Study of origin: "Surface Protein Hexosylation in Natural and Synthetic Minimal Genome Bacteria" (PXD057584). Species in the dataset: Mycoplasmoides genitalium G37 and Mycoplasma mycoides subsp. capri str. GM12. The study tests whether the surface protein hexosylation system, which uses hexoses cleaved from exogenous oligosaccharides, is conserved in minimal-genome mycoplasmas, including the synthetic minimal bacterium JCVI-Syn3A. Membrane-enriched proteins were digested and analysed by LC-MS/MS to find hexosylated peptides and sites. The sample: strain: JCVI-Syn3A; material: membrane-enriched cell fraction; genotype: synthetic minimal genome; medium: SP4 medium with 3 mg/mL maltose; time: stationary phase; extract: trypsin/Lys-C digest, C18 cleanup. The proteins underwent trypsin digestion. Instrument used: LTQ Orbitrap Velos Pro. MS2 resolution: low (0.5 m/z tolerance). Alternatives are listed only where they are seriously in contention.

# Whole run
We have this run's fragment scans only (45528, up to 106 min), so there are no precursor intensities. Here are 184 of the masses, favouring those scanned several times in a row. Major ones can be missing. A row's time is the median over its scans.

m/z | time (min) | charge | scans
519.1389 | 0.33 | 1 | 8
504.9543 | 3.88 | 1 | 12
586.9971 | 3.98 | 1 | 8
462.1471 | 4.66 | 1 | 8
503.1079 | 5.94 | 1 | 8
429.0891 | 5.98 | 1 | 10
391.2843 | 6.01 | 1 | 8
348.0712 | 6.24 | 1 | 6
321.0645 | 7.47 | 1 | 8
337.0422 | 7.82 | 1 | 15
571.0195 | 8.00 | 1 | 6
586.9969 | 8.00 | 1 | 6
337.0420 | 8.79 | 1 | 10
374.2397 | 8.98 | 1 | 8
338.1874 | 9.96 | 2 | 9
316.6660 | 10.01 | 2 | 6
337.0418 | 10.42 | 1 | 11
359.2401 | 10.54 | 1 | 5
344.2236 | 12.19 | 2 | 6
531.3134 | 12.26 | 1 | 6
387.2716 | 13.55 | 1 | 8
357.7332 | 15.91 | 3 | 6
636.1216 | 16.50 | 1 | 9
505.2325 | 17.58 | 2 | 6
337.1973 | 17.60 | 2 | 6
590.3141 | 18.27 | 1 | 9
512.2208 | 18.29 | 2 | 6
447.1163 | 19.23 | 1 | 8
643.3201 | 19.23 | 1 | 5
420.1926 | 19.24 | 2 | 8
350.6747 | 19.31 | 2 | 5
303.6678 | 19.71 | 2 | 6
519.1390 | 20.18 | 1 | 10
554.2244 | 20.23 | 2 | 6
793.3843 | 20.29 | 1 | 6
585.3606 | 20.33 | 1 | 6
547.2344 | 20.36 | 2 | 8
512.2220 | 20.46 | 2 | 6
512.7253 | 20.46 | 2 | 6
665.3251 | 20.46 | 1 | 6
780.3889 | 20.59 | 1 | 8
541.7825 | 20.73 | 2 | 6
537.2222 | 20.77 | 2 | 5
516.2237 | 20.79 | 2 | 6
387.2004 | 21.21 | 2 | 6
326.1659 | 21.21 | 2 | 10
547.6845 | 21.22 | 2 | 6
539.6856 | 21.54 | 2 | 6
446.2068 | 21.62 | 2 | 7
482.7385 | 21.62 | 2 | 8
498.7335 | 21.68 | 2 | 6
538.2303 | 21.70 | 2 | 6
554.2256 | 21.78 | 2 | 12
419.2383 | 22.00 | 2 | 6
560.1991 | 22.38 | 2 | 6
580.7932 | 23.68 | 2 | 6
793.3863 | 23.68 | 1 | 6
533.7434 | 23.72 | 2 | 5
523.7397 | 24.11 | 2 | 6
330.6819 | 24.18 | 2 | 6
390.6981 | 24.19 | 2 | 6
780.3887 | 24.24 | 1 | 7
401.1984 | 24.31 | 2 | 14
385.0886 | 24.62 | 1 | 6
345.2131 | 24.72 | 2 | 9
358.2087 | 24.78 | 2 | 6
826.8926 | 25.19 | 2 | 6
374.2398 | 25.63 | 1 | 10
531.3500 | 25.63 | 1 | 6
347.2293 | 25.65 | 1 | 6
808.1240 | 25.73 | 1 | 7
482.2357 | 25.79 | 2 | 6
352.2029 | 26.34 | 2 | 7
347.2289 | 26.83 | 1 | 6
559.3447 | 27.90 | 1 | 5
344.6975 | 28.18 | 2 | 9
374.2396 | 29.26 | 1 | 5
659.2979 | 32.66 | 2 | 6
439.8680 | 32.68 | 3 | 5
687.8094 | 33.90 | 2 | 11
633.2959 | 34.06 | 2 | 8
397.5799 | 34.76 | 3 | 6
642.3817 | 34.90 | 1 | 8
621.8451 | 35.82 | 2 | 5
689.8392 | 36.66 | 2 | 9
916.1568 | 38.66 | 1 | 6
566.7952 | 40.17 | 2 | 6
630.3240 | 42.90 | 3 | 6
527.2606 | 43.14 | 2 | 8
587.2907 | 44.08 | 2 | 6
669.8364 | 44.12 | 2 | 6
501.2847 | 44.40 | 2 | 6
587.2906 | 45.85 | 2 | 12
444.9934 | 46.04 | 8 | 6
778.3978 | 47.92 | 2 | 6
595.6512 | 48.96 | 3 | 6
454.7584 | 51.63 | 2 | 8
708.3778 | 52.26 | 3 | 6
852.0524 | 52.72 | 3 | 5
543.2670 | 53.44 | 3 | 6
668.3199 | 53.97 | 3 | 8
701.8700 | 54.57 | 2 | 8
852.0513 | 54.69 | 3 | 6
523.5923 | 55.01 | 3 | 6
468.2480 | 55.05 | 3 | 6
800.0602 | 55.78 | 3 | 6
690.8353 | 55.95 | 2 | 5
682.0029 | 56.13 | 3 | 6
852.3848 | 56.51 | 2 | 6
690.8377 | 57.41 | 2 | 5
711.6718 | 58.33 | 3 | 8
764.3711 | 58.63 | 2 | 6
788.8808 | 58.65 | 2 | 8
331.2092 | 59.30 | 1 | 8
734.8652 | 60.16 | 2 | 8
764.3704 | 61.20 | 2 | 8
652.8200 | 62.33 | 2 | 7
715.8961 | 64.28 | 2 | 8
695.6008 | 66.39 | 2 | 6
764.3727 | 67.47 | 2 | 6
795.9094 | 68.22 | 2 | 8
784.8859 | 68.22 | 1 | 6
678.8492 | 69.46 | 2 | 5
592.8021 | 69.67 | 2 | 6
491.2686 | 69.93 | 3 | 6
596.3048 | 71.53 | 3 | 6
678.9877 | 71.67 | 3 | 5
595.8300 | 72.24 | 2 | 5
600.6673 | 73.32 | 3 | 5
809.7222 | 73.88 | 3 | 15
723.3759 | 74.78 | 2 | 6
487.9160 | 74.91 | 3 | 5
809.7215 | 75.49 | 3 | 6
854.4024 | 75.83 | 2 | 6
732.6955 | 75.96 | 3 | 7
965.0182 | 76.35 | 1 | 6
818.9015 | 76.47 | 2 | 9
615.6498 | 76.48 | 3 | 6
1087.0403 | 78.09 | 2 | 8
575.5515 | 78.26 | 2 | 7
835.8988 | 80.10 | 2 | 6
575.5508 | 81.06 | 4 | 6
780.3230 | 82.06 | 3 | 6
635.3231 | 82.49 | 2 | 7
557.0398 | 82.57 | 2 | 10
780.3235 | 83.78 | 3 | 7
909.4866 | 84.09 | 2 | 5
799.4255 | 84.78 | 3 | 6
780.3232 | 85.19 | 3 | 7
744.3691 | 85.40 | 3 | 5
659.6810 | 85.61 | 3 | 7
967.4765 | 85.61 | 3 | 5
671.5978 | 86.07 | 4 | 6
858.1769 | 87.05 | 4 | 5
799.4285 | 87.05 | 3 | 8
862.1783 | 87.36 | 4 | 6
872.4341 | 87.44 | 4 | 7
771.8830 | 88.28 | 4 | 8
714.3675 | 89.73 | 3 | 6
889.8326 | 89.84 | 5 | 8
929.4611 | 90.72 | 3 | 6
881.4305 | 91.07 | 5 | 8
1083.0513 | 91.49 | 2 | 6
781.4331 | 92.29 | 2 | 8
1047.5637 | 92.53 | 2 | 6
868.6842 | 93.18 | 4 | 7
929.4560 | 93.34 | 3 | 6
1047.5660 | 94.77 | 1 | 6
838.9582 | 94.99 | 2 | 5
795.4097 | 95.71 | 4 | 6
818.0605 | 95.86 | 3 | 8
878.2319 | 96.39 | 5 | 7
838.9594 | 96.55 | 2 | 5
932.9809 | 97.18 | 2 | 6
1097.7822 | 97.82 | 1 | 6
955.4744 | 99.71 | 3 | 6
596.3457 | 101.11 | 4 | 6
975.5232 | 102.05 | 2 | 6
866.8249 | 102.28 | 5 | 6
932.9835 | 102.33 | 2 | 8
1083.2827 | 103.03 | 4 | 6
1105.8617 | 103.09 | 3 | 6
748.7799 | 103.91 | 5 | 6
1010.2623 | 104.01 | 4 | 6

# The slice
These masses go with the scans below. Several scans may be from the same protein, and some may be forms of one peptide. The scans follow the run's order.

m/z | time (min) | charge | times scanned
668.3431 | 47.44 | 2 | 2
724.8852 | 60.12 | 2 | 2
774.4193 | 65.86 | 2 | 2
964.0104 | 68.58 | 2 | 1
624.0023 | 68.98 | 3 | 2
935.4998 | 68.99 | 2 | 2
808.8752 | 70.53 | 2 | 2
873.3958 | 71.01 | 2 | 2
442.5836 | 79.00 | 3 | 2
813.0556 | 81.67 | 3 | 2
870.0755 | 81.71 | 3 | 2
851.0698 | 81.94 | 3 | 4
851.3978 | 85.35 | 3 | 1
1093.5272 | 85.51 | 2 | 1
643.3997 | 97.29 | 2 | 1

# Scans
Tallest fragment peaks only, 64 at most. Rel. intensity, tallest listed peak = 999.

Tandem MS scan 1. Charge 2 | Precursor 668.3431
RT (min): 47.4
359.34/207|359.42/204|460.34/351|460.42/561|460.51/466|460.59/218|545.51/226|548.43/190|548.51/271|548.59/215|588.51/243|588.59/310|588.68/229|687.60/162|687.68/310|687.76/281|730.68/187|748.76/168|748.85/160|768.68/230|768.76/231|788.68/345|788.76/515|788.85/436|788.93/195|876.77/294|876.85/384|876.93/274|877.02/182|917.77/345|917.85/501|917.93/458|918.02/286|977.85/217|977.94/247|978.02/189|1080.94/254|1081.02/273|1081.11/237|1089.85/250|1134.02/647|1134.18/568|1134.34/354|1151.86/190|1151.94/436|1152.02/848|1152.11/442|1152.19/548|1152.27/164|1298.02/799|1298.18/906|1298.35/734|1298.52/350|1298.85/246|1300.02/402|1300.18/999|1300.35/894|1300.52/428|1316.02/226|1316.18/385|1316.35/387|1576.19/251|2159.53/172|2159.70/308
Annotated peaks: 359.34 is y(3), 460.42 is y(4), 588.59 is y(5), 687.68 is y(6), 788.76 is y(7), 917.85 is y(8), 1080.94 is y(9), 1152.02 is y(10), 548.51 is b(5), 748.76 is b(7), 876.85 is b(8), 977.94 is b(9), 730.68 is b(7)-H2O
Peptide: AIAYETVQTPDK, probability 90%
Protein: Alanine dehydrogenase (ald, A0AAE2JTL9, Mycoplasma mycoides)

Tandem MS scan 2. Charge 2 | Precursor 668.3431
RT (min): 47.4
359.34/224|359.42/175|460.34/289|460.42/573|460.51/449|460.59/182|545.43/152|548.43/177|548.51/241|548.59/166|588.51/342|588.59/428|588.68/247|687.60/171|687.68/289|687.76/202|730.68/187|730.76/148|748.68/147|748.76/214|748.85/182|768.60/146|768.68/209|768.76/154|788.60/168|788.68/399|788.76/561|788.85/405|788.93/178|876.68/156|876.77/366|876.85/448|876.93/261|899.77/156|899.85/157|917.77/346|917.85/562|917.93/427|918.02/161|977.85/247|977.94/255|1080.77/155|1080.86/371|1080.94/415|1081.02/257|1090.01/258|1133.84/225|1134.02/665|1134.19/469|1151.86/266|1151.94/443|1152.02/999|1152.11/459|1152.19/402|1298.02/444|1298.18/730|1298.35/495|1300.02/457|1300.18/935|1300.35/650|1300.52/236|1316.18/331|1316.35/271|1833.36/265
Same precursor as scan 1 and at about the same time. The peaks in common include that scan's y(3), y(4), y(5), y(6), y(7), y(8), y(9) and y(10).
Annotated peaks: 359.34 is y(3), 460.42 is y(4), 588.59 is y(5), 687.68 is y(6), 788.76 is y(7), 917.85 is y(8), 1080.94 is y(9), 1152.02 is y(10), 548.51 is b(5), 748.76 is b(7), 876.85 is b(8), 977.94 is b(9), 899.85 is y(8)-H2O, 1133.84 is y(10)-H2O, 730.68 is b(7)-H2O
Peptide: AIAYETVQTPDK, probability 90%
Protein: Alanine dehydrogenase (ald, A0AAE2JTL9, Mycoplasma mycoides)

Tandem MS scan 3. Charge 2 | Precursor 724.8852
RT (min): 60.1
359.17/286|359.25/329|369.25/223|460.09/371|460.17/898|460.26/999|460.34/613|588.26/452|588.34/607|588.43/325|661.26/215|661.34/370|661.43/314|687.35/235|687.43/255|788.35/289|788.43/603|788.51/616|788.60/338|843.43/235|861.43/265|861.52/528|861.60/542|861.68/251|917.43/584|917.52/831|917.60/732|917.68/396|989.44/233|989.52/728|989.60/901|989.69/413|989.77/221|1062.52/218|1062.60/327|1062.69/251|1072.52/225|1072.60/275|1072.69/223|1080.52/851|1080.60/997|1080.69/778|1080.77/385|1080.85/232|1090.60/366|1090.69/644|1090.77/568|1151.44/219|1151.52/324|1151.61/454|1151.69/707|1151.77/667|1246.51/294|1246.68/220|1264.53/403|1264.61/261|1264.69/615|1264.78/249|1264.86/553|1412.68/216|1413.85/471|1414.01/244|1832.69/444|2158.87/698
Relative to scan 1, the neutral mass is about 113.08 Da heavier. Shared peaks include that scan's y(3), y(4), y(5), y(6), y(7), y(8), y(9) and y(10). Shifted by that mass: that scan's b(5) to 661.34 (b(6) here), b(7) to 861.60 (b(8) here), b(8) to 989.60 (b(9) here), b(9) to 1090.69 (b(10) here).
Annotated peaks: 359.25 is y(3), 460.26 is y(4), 588.34 is y(5), 687.43 is y(6), 788.51 is y(7), 917.52 is y(8), 1080.60 is y(9), 1151.69 is y(10), 1264.69 is y(11), 369.25 is b(4), 661.34 is b(6), 861.60 is b(8), 989.60 is b(9), 1090.69 is b(10), 1246.68 is y(11)-H2O, 843.43 is b(8)-H2O, 1072.60 is b(10)-H2O, 1062.52 is y(9)-H2O or a(10)
Peptide: IAIAYETVQTPDK, probability 99%
Protein: Alanine dehydrogenase (ald, A0AAE2JTL9, Mycoplasma mycoides)

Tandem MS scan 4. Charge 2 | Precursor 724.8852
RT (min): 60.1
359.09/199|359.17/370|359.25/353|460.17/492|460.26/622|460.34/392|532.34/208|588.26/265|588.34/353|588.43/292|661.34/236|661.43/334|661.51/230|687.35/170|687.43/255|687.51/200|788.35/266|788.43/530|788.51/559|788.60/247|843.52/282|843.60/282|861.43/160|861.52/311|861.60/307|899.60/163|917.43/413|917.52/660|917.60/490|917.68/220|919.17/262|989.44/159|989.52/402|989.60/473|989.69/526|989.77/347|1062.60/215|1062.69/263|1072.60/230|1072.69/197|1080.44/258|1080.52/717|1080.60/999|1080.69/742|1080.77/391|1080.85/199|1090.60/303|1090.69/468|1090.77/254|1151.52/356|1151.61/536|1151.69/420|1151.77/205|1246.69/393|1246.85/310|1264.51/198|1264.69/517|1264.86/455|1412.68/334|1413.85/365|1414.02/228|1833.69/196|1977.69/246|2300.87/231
The same precursor as scan 3 and at about the same time. The peaks in common include scan 3's y(4), y(5), y(6), y(7), y(8), y(9), y(10) and y(11).
Annotated peaks: 359.17 is y(3), 460.26 is y(4), 588.34 is y(5), 687.43 is y(6), 788.51 is y(7), 917.52 is y(8), 1080.60 is y(9), 1151.61 is y(10), 1264.69 is y(11), 532.34 is b(5), 661.43 is b(6), 861.52 is b(8), 989.69 is b(9), 1090.69 is b(10), 899.60 is y(8)-H2O, 843.52 is b(8)-H2O, 1072.60 is b(10)-H2O, 1062.60 is y(9)-H2O or a(10)
Peptide: IAIAYETVQTPDK, probability 99%
Protein: Alanine dehydrogenase (ald, A0AAE2JTL9, Mycoplasma mycoides)

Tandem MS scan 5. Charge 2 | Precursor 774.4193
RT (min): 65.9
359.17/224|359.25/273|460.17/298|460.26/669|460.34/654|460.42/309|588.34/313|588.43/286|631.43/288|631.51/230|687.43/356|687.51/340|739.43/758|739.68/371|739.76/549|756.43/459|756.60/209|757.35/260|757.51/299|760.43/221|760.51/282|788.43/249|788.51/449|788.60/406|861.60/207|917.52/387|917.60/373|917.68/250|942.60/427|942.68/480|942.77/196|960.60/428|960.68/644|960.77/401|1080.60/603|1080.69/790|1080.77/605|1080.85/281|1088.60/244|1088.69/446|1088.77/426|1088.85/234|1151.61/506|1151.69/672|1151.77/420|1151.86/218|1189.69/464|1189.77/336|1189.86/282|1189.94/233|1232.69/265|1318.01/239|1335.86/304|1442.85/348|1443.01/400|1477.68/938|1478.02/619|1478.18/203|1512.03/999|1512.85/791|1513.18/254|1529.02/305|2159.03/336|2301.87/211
Compared with scan 3, the neutral mass is about 99.07 Da heavier. Recurring here: that scan's y(3), y(4), y(5), y(6), y(7), y(8), y(9) and y(10). Shifted by that mass: scan 3's b(6) to 760.51 (b(7) here), b(8) to 960.68 (b(9) here), b(9) to 1088.69 (b(10) here), b(10) to 1189.69 (b(11) here).
Annotated peaks: 359.25 is y(3), 460.26 is y(4), 588.34 is y(5), 687.43 is y(6), 788.51 is y(7), 917.52 is y(8), 1080.69 is y(9), 1151.69 is y(10), 1335.86 is y(12), 631.43 is b(6), 760.51 is b(7), 861.60 is b(8), 960.68 is b(9), 1088.69 is b(10), 1189.69 is b(11), 942.68 is b(9)-H2O
Peptide: VIAIAYETVQTPDK, probability 99%
Protein: Alanine dehydrogenase (ald, A0AAE2JTL9, Mycoplasma mycoides)

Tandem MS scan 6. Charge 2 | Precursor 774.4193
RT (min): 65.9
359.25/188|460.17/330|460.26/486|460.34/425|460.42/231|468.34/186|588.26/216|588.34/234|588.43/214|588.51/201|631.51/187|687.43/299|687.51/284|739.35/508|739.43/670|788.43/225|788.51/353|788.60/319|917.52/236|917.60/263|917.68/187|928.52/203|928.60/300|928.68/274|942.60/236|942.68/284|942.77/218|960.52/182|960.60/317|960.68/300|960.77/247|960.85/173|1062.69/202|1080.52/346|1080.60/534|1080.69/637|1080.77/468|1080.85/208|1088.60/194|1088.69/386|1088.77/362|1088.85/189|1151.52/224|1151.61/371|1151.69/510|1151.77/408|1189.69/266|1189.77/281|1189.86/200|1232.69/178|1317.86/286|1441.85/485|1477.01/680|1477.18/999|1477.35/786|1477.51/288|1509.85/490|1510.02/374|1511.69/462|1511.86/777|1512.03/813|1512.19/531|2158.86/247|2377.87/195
Same precursor as scan 5 and at about the same time. The peaks in common include scan 5's y(3), y(4), y(5), y(6), y(7), y(8), y(9) and y(10).
Annotated peaks: 359.25 is y(3), 460.26 is y(4), 588.34 is y(5), 687.43 is y(6), 788.51 is y(7), 917.60 is y(8), 1080.69 is y(9), 1151.69 is y(10), 468.34 is b(5), 631.51 is b(6), 960.60 is b(9), 1088.69 is b(10), 1189.77 is b(11), 1062.69 is y(9)-H2O, 1317.86 is y(12)-H2O, 942.68 is b(9)-H2O
Peptide: VIAIAYETVQTPDK, probability 90%
Protein: Alanine dehydrogenase (ald, A0AAE2JTL9, Mycoplasma mycoides)

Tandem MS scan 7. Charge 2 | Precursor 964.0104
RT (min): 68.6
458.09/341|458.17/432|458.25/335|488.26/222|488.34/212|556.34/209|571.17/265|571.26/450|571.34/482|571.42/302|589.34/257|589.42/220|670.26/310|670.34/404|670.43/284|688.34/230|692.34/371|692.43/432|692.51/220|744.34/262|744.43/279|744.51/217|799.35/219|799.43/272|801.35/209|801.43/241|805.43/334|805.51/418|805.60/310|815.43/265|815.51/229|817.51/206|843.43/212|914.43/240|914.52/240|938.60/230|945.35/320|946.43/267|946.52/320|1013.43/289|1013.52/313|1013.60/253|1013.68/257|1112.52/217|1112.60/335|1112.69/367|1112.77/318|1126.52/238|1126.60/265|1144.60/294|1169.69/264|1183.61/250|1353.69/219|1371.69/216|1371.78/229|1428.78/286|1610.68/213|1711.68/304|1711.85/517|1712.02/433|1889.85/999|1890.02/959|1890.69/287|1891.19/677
Annotated peaks: none
Peptide: no confident match

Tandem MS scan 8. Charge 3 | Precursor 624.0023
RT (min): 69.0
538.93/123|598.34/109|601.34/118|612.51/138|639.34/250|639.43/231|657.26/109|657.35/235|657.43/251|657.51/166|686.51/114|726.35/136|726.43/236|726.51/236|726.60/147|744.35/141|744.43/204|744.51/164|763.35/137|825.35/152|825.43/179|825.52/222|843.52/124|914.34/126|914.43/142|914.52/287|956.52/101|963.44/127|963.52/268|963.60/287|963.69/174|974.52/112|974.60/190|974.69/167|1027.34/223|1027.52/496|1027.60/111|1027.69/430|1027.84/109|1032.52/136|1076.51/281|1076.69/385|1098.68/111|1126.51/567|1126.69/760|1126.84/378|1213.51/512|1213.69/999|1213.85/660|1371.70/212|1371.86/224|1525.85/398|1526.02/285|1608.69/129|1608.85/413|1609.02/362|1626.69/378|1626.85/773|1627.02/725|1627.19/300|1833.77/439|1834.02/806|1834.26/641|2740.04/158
Annotated peaks: 657.43 is y(7), 744.43 is y(8), 843.52 is y(9), 956.52 is y(10), 914.52 is b(9), 1027.52 is b(10), 1126.69 is b(11), 1213.69 is b(12), 1371.86 is b(14), 686.51 is b(14)^2, 1525.85 is b(16), 763.35 is b(16)^2, 1626.85 is b(17), 639.34 is y(7)-H2O, 825.52 is y(9)-H2O, 598.34 is b(12)-H2O^2, 1608.85 is b(17)-H2O
Peptide: NTDKDALGVLVSGTPGTPK, probability 90%
Protein: Alanine dehydrogenase (ald, A0AAE2JTL9, Mycoplasma mycoides)

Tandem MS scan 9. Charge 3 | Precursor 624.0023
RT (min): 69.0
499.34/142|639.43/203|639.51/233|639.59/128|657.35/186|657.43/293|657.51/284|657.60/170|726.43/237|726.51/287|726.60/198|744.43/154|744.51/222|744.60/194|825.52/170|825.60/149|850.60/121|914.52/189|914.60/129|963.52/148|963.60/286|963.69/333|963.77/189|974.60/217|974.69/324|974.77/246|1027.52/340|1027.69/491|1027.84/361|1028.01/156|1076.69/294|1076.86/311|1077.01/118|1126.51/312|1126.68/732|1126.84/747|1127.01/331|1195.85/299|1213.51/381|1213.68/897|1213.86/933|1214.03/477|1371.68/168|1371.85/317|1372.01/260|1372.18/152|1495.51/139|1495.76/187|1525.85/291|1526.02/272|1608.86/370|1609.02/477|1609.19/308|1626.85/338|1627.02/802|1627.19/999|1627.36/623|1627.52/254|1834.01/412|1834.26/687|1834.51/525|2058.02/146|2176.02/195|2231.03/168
Same precursor as scan 8 and at about the same time. The peaks in common include scan 8's b(10), b(11), b(12), b(14), b(16), b(17), y(7) and y(8).
Annotated peaks: 499.34 is y(5), 657.43 is y(7), 744.51 is y(8), 914.52 is b(9), 1027.69 is b(10), 1126.84 is b(11), 1213.86 is b(12), 1371.85 is b(14), 1525.85 is b(16), 1627.19 is b(17), 639.51 is y(7)-H2O, 825.52 is y(9)-H2O, 1195.85 is b(12)-H2O
Peptide: NTDKDALGVLVSGTPGTPK, probability 90%
Protein: Alanine dehydrogenase (ald, A0AAE2JTL9, Mycoplasma mycoides)

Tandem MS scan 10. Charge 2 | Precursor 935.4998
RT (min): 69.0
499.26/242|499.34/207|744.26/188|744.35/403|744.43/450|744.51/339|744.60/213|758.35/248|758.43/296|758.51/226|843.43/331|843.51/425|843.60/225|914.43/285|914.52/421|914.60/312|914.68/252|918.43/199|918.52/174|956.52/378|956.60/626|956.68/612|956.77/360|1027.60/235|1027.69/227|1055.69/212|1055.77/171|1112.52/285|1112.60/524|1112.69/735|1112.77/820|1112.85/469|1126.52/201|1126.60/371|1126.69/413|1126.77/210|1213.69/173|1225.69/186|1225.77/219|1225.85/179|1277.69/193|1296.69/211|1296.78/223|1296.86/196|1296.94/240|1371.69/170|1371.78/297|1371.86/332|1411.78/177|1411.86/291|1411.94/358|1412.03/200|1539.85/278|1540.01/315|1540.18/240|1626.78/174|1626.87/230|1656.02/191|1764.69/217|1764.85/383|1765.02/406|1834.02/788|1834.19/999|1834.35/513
Same neutral mass as scan 8, in a different charge state and at about the same time. The peaks in common include scan 8's b(10), b(11), b(12), b(14), b(17), y(8), y(9) and y(10).
Annotated peaks: 499.26 is y(5), 744.43 is y(8), 843.51 is y(9), 956.60 is y(10), 1055.69 is y(11), 1112.77 is y(12), 1225.77 is y(13), 1296.94 is y(14), 1411.94 is y(15), 1540.01 is y(16), 758.43 is b(7), 914.52 is b(9), 1027.60 is b(10), 1126.69 is b(11), 1213.69 is b(12), 1371.86 is b(14), 1626.87 is b(17)
Peptide: NTDKDALGVLVSGTPGTPK, probability 99%
Protein: Alanine dehydrogenase (ald, A0AAE2JTL9, Mycoplasma mycoides)

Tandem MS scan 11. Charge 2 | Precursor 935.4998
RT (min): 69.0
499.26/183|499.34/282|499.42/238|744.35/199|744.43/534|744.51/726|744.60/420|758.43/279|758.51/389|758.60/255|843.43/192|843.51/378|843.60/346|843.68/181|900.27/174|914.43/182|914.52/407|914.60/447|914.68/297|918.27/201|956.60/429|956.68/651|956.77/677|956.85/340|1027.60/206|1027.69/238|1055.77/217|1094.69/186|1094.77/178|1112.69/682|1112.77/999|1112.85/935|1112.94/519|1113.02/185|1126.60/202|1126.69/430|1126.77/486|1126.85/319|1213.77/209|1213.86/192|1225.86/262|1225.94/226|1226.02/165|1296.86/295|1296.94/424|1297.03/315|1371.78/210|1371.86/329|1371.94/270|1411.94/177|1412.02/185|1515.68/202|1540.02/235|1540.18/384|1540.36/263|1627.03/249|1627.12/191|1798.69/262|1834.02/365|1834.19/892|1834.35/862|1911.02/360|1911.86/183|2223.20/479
Same precursor as scan 10 and at about the same time. Shared peaks include scan 10's y(9), y(10), y(11), y(12), y(13), y(14), y(15) and y(16).
Annotated peaks: 499.34 is y(5), 744.51 is y(8), 843.51 is y(9), 956.77 is y(10), 1055.77 is y(11), 1112.77 is y(12), 1225.86 is y(13), 1296.94 is y(14), 1412.02 is y(15), 1540.18 is y(16), 758.51 is b(7), 914.60 is b(9), 1027.69 is b(10), 1126.77 is b(11), 1213.77 is b(12), 1371.86 is b(14), 1627.03 is b(17), 1094.69 is y(12)-H2O
Peptide: NTDKDALGVLVSGTPGTPK, probability 99%
Protein: Alanine dehydrogenase (ald, A0AAE2JTL9, Mycoplasma mycoides)

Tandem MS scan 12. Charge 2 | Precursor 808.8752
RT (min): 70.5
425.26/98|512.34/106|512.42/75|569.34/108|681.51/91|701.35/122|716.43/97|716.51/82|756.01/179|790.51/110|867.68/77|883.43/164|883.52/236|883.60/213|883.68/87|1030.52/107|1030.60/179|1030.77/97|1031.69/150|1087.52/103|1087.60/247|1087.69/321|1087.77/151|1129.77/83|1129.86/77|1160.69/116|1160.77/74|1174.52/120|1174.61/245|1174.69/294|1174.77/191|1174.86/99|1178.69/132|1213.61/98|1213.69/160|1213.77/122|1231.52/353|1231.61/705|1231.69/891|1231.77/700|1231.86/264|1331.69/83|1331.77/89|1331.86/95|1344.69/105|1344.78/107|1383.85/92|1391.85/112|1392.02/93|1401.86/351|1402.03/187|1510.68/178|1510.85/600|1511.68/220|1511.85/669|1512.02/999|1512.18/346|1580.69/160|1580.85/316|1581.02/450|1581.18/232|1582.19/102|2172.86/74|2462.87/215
Annotated peaks: 681.51 is y(5), 883.52 is y(7), 1030.60 is y(8), 1087.69 is y(9), 1174.69 is y(10), 1231.69 is y(11), 1344.78 is y(12), 1401.86 is y(13), 701.35 is y(13)^2, 1178.69 is b(13), 1213.69 is y(11)-H2O, 1383.85 is y(13)-H2O, 425.26 is b(6)-H2O, 512.34 is b(7)-H2O, 569.34 is b(8)-H2O, 716.43 is b(9)-H2O, 1160.69 is b(13)-H2O
Peptide: SGAGLGSGFSDLEYEK, probability 99%
Protein: Alanine dehydrogenase (ald, A0AAE2JTL9, Mycoplasma mycoides)

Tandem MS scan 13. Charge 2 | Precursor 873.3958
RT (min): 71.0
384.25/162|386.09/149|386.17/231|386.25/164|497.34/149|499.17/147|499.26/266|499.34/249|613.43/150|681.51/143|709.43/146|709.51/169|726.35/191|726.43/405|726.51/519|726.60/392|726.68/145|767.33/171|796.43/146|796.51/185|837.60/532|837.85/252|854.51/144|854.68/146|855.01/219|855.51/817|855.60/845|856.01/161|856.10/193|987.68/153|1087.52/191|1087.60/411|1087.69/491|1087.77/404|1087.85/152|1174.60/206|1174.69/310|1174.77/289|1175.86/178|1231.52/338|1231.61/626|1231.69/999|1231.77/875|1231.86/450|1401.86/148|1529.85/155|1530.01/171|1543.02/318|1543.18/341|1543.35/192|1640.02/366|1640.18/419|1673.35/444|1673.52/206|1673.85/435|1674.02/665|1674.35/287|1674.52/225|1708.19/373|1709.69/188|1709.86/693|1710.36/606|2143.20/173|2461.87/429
Against scan 12, the neutral mass is about 129.04 Da heavier. Recurring here: scan 12's y(5), y(9), y(10), y(11) and y(13).
Annotated peaks: 681.51 is y(5), 796.51 is y(6), 1087.69 is y(9), 1174.69 is y(10), 1231.69 is y(11), 1401.86 is y(13), 1530.01 is y(15), 384.25 is b(5)-H2O, 497.34 is b(6)-H2O
Peptide: ESGAGLGSGFSDLEYEK, probability 85%
Protein: Alanine dehydrogenase (ald, A0AAE2JTL9, Mycoplasma mycoides)

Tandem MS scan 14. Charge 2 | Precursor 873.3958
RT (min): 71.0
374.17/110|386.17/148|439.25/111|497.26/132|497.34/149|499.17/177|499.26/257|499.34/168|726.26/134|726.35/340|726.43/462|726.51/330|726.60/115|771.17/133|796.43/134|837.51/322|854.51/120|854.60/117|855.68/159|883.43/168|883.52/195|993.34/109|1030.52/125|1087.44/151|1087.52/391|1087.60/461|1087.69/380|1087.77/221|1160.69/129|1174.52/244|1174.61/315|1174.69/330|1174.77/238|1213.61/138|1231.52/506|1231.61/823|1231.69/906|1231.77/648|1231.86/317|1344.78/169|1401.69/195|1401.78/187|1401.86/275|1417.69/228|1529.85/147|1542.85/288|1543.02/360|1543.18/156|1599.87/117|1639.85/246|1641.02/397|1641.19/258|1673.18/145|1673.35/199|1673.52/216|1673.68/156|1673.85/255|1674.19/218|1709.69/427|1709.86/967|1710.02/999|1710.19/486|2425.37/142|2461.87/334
The same precursor as scan 13 and at about the same time. Shared peaks include that scan's y(6), y(9), y(10), y(11), y(13) and y(15).
Annotated peaks: 439.25 is y(3), 796.43 is y(6), 883.52 is y(7), 1030.52 is y(8), 1087.60 is y(9), 1174.69 is y(10), 1231.69 is y(11), 1344.78 is y(12), 1401.86 is y(13), 1529.85 is y(15), 1599.87 is b(16), 1213.61 is y(11)-H2O, 497.34 is b(6)-H2O, 1160.69 is b(13)-H2O, 374.17 is a(5)
Peptide: ESGAGLGSGFSDLEYEK, probability 90%
Protein: Alanine dehydrogenase (ald, A0AAE2JTL9, Mycoplasma mycoides)

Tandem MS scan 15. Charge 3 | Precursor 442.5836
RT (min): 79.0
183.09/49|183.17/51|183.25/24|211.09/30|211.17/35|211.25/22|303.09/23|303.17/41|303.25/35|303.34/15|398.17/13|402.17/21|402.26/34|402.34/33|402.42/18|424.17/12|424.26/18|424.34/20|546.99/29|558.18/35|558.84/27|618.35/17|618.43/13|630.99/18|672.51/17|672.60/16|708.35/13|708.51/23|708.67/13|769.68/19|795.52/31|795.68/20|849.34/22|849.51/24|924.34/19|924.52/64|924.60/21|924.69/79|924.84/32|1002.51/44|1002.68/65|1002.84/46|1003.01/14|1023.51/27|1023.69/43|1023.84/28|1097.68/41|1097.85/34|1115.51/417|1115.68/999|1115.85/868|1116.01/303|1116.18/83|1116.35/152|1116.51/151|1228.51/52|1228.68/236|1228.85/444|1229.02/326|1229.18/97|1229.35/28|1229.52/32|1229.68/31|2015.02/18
Annotated peaks: 303.17 is y(3), 402.26 is y(4), 618.35 is y(6), 1002.68 is y(9), 1115.68 is y(10), 1228.85 is y(11), 211.17 is b(2), 708.51 is b(6), 795.52 is b(7), 924.69 is b(8), 1023.69 is b(9), 1097.68 is y(10)-H2O, 183.17 is a(2)
Peptide: PLLRPMSEVAGR, probability 99%
Protein: Alanine dehydrogenase (ald, A0AAE2JTL9, Mycoplasma mycoides)

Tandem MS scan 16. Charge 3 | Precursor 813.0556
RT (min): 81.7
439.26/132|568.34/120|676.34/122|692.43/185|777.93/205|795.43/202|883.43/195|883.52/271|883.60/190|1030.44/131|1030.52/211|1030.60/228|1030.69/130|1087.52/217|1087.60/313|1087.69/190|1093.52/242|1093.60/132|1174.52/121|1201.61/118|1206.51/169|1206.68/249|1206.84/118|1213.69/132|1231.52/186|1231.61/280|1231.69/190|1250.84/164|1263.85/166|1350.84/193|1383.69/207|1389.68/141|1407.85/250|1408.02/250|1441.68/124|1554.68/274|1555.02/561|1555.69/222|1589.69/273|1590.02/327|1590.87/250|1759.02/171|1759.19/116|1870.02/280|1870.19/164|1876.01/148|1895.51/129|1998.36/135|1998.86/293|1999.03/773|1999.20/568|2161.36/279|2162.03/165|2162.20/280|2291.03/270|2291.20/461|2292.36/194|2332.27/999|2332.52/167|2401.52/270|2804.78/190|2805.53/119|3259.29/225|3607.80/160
Against scan 13, this peptide measures about 691.37 Da heavier. Shared peaks include scan 13's y(9), y(10) and y(11).
Annotated peaks: 439.26 is y(3), 568.34 is y(4), 883.52 is y(7), 1030.60 is y(8), 1087.60 is y(9), 1174.52 is y(10), 1231.61 is y(11), 692.43 is b(6), 1206.68 is b(12), 1263.85 is b(13), 1350.84 is b(14), 1407.85 is b(15), 1555.02 is b(16), 777.93 is b(16)^2, 1870.02 is b(19), 1999.03 is b(20), 2162.03 is b(21), 2291.20 is b(22), 1213.69 is y(11)-H2O, 1383.69 is y(13)-H2O, 1389.68 is b(15)-H2O, 1093.52 is b(11) or y(21)^2, 2292.36 is b(22)+i
Peptide: NHEVLVESGAGLGSGFSDLEYEK, probability 99%
Protein: Alanine dehydrogenase (ald, A0AAE2JTL9, Mycoplasma mycoides)

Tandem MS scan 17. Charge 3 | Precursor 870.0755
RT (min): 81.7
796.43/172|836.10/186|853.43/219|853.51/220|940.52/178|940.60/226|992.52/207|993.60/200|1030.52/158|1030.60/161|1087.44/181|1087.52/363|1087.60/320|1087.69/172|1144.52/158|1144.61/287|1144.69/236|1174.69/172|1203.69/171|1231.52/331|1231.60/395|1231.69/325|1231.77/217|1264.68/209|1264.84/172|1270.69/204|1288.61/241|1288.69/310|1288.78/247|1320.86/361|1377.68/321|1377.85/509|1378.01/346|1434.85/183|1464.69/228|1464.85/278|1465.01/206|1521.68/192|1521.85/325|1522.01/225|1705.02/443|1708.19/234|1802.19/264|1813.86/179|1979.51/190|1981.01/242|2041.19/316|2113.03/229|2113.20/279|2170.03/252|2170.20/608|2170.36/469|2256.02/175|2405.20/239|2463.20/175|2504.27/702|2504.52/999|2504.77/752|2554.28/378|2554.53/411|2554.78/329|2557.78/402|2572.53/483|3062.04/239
Annotated peaks: 853.51 is y(6), 940.60 is y(7), 1087.52 is y(8), 1144.61 is y(9), 1231.60 is y(10), 1288.69 is y(11), 1320.86 is b(13), 1377.85 is b(14), 1464.85 is b(15), 1521.85 is b(16), 992.52 is b(20)^2, 2113.20 is b(21), 1270.69 is y(11)-H2O
Peptide: NNHEVLVESGAGLGSGFSDLEYE(+57.02)K, probability 10%; or NNHEVLVESGAGLGSGFSDLE(+57.02)YEK, probability 10%; or (+57.02)-NNHEVLVESGAGLGSGFSDLEYEK, probability 5%
Protein: Alanine dehydrogenase (ald, A0AAE2JTL9, Mycoplasma mycoides), if the peptide is right

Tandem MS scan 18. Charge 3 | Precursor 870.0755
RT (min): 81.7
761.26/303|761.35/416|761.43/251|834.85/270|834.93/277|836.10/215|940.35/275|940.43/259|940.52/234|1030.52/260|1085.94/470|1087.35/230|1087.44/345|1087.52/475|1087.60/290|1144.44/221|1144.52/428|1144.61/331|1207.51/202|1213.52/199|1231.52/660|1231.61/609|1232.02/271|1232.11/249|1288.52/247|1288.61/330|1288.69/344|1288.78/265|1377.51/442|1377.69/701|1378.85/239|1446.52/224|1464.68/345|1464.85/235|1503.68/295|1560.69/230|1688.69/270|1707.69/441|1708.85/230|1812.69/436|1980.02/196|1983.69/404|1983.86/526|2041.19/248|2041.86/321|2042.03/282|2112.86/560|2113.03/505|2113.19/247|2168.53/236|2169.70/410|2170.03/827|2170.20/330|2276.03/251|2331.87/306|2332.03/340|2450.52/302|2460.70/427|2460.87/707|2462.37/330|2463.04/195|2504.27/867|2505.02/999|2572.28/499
Annotated peaks: 940.35 is y(7), 1087.52 is y(8), 1144.52 is y(9), 1231.52 is y(10), 1288.69 is y(11), 1207.51 is b(12), 1377.69 is b(14), 1464.68 is b(15), 761.35 is b(16)^2, 834.93 is b(17)^2, 1983.86 is b(20), 2170.03 is b(21), 1085.94 is b(21)^2, 1232.02 is b(23)^2, 1213.52 is y(10)-H2O, 1503.68 is b(16)-H2O, 1378.85 is b(14)+i
Peptide: NNHEVLVESGAGLGSGFSDLE(+57.02)YEK, probability 15%; or NNHEVLVESGAGLGSGFSD(+57.02)LEYEK, probability 15%; or NNHEVLVESGAGLGSGFSDLEYE(+57.02)K, probability 5%
Protein: Alanine dehydrogenase (ald, A0AAE2JTL9, Mycoplasma mycoides), if the peptide is right

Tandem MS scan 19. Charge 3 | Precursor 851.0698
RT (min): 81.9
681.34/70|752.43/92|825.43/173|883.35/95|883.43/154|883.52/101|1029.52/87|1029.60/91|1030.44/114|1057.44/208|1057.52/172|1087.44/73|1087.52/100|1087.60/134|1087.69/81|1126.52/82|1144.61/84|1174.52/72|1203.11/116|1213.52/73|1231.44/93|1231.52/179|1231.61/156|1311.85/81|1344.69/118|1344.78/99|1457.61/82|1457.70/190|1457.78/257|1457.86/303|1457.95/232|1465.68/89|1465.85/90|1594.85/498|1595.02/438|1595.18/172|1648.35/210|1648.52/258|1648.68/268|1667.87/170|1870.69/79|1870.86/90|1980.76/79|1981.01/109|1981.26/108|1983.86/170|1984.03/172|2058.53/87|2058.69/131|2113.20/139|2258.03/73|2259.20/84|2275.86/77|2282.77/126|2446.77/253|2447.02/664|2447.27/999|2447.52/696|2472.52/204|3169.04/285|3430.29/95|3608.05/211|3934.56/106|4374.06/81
Relative to scan 16, this peptide measures about 114.04 Da heavier. The peaks in common include scan 16's y(7), y(8), y(9), y(10) and y(11). Shifted by that mass: scan 16's b(19) to 1984.03 (b(20) here), b(20) to 2113.20 (b(21) here), b(21) to 2275.86 (b(22) here).
Annotated peaks: 681.34 is y(5), 883.43 is y(7), 1030.44 is y(8), 1087.60 is y(9), 1174.52 is y(10), 1231.52 is y(11), 1344.69 is y(12), 1870.86 is b(19), 1984.03 is b(20), 2113.20 is b(21), 1057.44 is b(21)^2, 2275.86 is b(22), 1203.11 is b(23)^2, 1213.52 is y(11)-H2O, 752.43 is b(16)-H2O^2, 2258.03 is b(22)-H2O, 2259.20 is b(22)-H2O+i
Peptide: NNHEVLVESGAGLGSGFSDLEYEK, probability 90%
Protein: Alanine dehydrogenase (ald, A0AAE2JTL9, Mycoplasma mycoides)

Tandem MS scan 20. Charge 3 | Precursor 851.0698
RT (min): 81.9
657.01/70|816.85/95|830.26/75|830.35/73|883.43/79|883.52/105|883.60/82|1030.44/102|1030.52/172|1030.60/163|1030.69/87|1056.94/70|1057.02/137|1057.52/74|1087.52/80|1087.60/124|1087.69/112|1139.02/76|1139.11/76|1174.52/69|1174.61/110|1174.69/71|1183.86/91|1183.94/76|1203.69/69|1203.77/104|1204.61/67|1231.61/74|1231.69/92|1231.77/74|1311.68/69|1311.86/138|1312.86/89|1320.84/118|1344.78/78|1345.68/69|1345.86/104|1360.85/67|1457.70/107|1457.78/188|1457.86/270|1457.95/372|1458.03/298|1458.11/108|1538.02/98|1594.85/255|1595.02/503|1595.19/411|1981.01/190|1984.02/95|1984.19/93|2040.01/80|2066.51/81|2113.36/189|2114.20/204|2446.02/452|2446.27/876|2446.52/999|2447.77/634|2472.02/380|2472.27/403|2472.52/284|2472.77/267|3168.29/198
The same precursor as scan 19 and at about the same time. The peaks in common include scan 19's b(20), b(21)^2, y(7), y(8), y(9), y(10), y(11) and y(12).
Annotated peaks: 883.52 is y(7), 1030.52 is y(8), 1087.60 is y(9), 1174.61 is y(10), 1231.69 is y(11), 1344.78 is y(12), 1320.84 is b(13), 1984.02 is b(20), 1057.02 is b(21)^2, 1139.02 is b(22)^2, 2040.01 is y(20)-NH3, 1360.85 is b(14)-NH3, 1345.68 is y(12)+i
Peptide: NNHEVLVESGAGLGSGFSDLEYEK, probability 90%
Protein: Alanine dehydrogenase (ald, A0AAE2JTL9, Mycoplasma mycoides)

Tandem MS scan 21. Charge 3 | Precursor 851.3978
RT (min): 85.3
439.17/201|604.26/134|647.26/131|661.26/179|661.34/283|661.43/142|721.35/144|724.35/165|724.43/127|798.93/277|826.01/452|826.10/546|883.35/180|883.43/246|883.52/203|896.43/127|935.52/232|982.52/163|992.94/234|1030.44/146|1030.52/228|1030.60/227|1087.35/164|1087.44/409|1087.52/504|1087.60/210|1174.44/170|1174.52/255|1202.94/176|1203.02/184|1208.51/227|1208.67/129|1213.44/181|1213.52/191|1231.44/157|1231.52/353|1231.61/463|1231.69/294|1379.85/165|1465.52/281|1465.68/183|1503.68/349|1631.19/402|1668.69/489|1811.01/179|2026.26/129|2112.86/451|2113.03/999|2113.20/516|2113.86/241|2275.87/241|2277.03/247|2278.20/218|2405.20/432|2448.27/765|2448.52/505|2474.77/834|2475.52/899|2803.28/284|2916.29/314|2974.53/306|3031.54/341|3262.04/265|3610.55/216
Annotated peaks: 439.17 is y(3), 883.43 is y(7), 1030.52 is y(8), 1087.52 is y(9), 1174.52 is y(10), 1231.61 is y(11), 1208.51 is b(12), 661.34 is b(13)^2, 1465.52 is b(15), 992.94 is b(20)^2, 1213.52 is y(11)-H2O, 724.35 is b(15)-H2O^2
Peptide: N(+0.98)NHEVLVESGAGLGSGFSDLEYEK, probability 30%; or NN(+0.98)HEVLVESGAGLGSGFSDLEYEK, probability 30%
Protein: Alanine dehydrogenase (ald, A0AAE2JTL9, Mycoplasma mycoides), if the peptide is right

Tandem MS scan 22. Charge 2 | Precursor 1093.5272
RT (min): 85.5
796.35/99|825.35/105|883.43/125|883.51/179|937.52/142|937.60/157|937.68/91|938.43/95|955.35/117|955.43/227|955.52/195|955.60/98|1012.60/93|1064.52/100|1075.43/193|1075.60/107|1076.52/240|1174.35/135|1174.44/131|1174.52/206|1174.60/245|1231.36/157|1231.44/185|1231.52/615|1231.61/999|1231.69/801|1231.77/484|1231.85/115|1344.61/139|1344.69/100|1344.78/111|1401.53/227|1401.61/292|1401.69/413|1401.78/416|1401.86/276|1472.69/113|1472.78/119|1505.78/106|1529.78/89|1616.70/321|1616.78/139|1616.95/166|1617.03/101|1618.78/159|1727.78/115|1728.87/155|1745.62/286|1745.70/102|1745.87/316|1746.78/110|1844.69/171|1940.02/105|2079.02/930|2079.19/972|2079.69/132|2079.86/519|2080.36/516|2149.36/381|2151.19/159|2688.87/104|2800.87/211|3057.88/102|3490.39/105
Against scan 16, the neutral mass is about 251.11 Da lighter. Recurring here: scan 16's y(7), y(10) and y(11). Shifted by that mass: scan 16's b(12) to 955.43 (b(10) here), b(13) to 1012.60 (b(11) here), b(19) to 1618.78 (b(17) here).
Annotated peaks: 796.35 is y(6), 883.51 is y(7), 1174.60 is y(10), 1231.61 is y(11), 1344.61 is y(12), 1401.78 is y(13), 1472.78 is y(14), 1529.78 is y(15), 1616.70 is y(16), 1745.87 is y(17), 1844.69 is y(18), 955.43 is b(10), 1012.60 is b(11), 1505.78 is b(16), 1618.78 is b(17), 1727.78 is y(17)-H2O, 1728.87 is y(17)-NH3, 1940.02 is y(19)-H2O, 937.60 is b(10)-H2O, 1746.78 is y(17)+i
Peptide: EVLVESGAGLGSGFSDLEYEK, probability 99%
Protein: Alanine dehydrogenase (ald, A0AAE2JTL9, Mycoplasma mycoides)

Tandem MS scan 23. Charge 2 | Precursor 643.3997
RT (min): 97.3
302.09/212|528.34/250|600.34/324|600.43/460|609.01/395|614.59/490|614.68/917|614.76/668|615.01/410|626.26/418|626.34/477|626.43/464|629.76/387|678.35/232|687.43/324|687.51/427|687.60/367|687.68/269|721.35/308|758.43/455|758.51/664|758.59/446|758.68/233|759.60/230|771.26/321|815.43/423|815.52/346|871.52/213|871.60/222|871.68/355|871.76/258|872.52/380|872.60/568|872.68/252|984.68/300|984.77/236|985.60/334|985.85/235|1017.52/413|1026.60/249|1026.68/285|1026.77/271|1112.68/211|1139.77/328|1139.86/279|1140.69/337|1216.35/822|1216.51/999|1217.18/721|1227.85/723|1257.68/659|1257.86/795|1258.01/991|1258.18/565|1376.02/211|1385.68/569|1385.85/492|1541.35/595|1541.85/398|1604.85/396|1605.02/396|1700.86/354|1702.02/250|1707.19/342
Annotated peaks: 600.43 is y(5), 687.51 is y(6), 758.51 is y(7), 871.68 is y(8), 984.68 is y(9), 302.09 is b(3), 528.34 is b(5), 1026.68 is b(10), 1139.77 is b(11)
Peptide: MAVIIASNLLLK, probability 90%
Protein: Alanine dehydrogenase (ald, A0AAE2JTL9, Mycoplasma mycoides)

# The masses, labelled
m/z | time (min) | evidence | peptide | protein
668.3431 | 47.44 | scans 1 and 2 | AIAYETVQTPDK | ald
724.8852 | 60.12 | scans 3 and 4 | IAIAYETVQTPDK | ald
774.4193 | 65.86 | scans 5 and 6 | VIAIAYETVQTPDK | ald
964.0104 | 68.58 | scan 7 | no label | -
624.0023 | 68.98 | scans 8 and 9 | NTDKDALGVLVSGTPGTPK | ald
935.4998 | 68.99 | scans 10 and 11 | NTDKDALGVLVSGTPGTPK | ald
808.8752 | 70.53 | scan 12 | SGAGLGSGFSDLEYEK | ald
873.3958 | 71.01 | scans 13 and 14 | ESGAGLGSGFSDLEYEK | ald
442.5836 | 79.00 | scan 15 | PLLRPMSEVAGR | ald
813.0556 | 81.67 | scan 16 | NHEVLVESGAGLGSGFSDLEYEK | ald
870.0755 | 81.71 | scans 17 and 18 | NNHEVLVESGAGLGSGFSDLE(+57.02)YEK (only a guess) | ald, if the peptide is right
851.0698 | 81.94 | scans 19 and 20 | NNHEVLVESGAGLGSGFSDLEYEK | ald
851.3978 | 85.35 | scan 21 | N(+0.98)NHEVLVESGAGLGSGFSDLEYEK (only a guess) | ald, if the peptide is right
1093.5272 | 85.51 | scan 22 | EVLVESGAGLGSGFSDLEYEK | ald
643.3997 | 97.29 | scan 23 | MAVIIASNLLLK | ald

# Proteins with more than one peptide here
- Scans 1, 2, 3, 4, 5, 6, 8, 9, 10, 11, 12, 13, 14, 15, 16, 19, 20, 22 and 23: 11 peptides of Alanine dehydrogenase (ald, A0AAE2JTL9, Mycoplasma mycoides). These scans cover residues 29-52, 109-122 and 125-167 of its 370 residues. Scans 17, 18 and 21 may belong here too.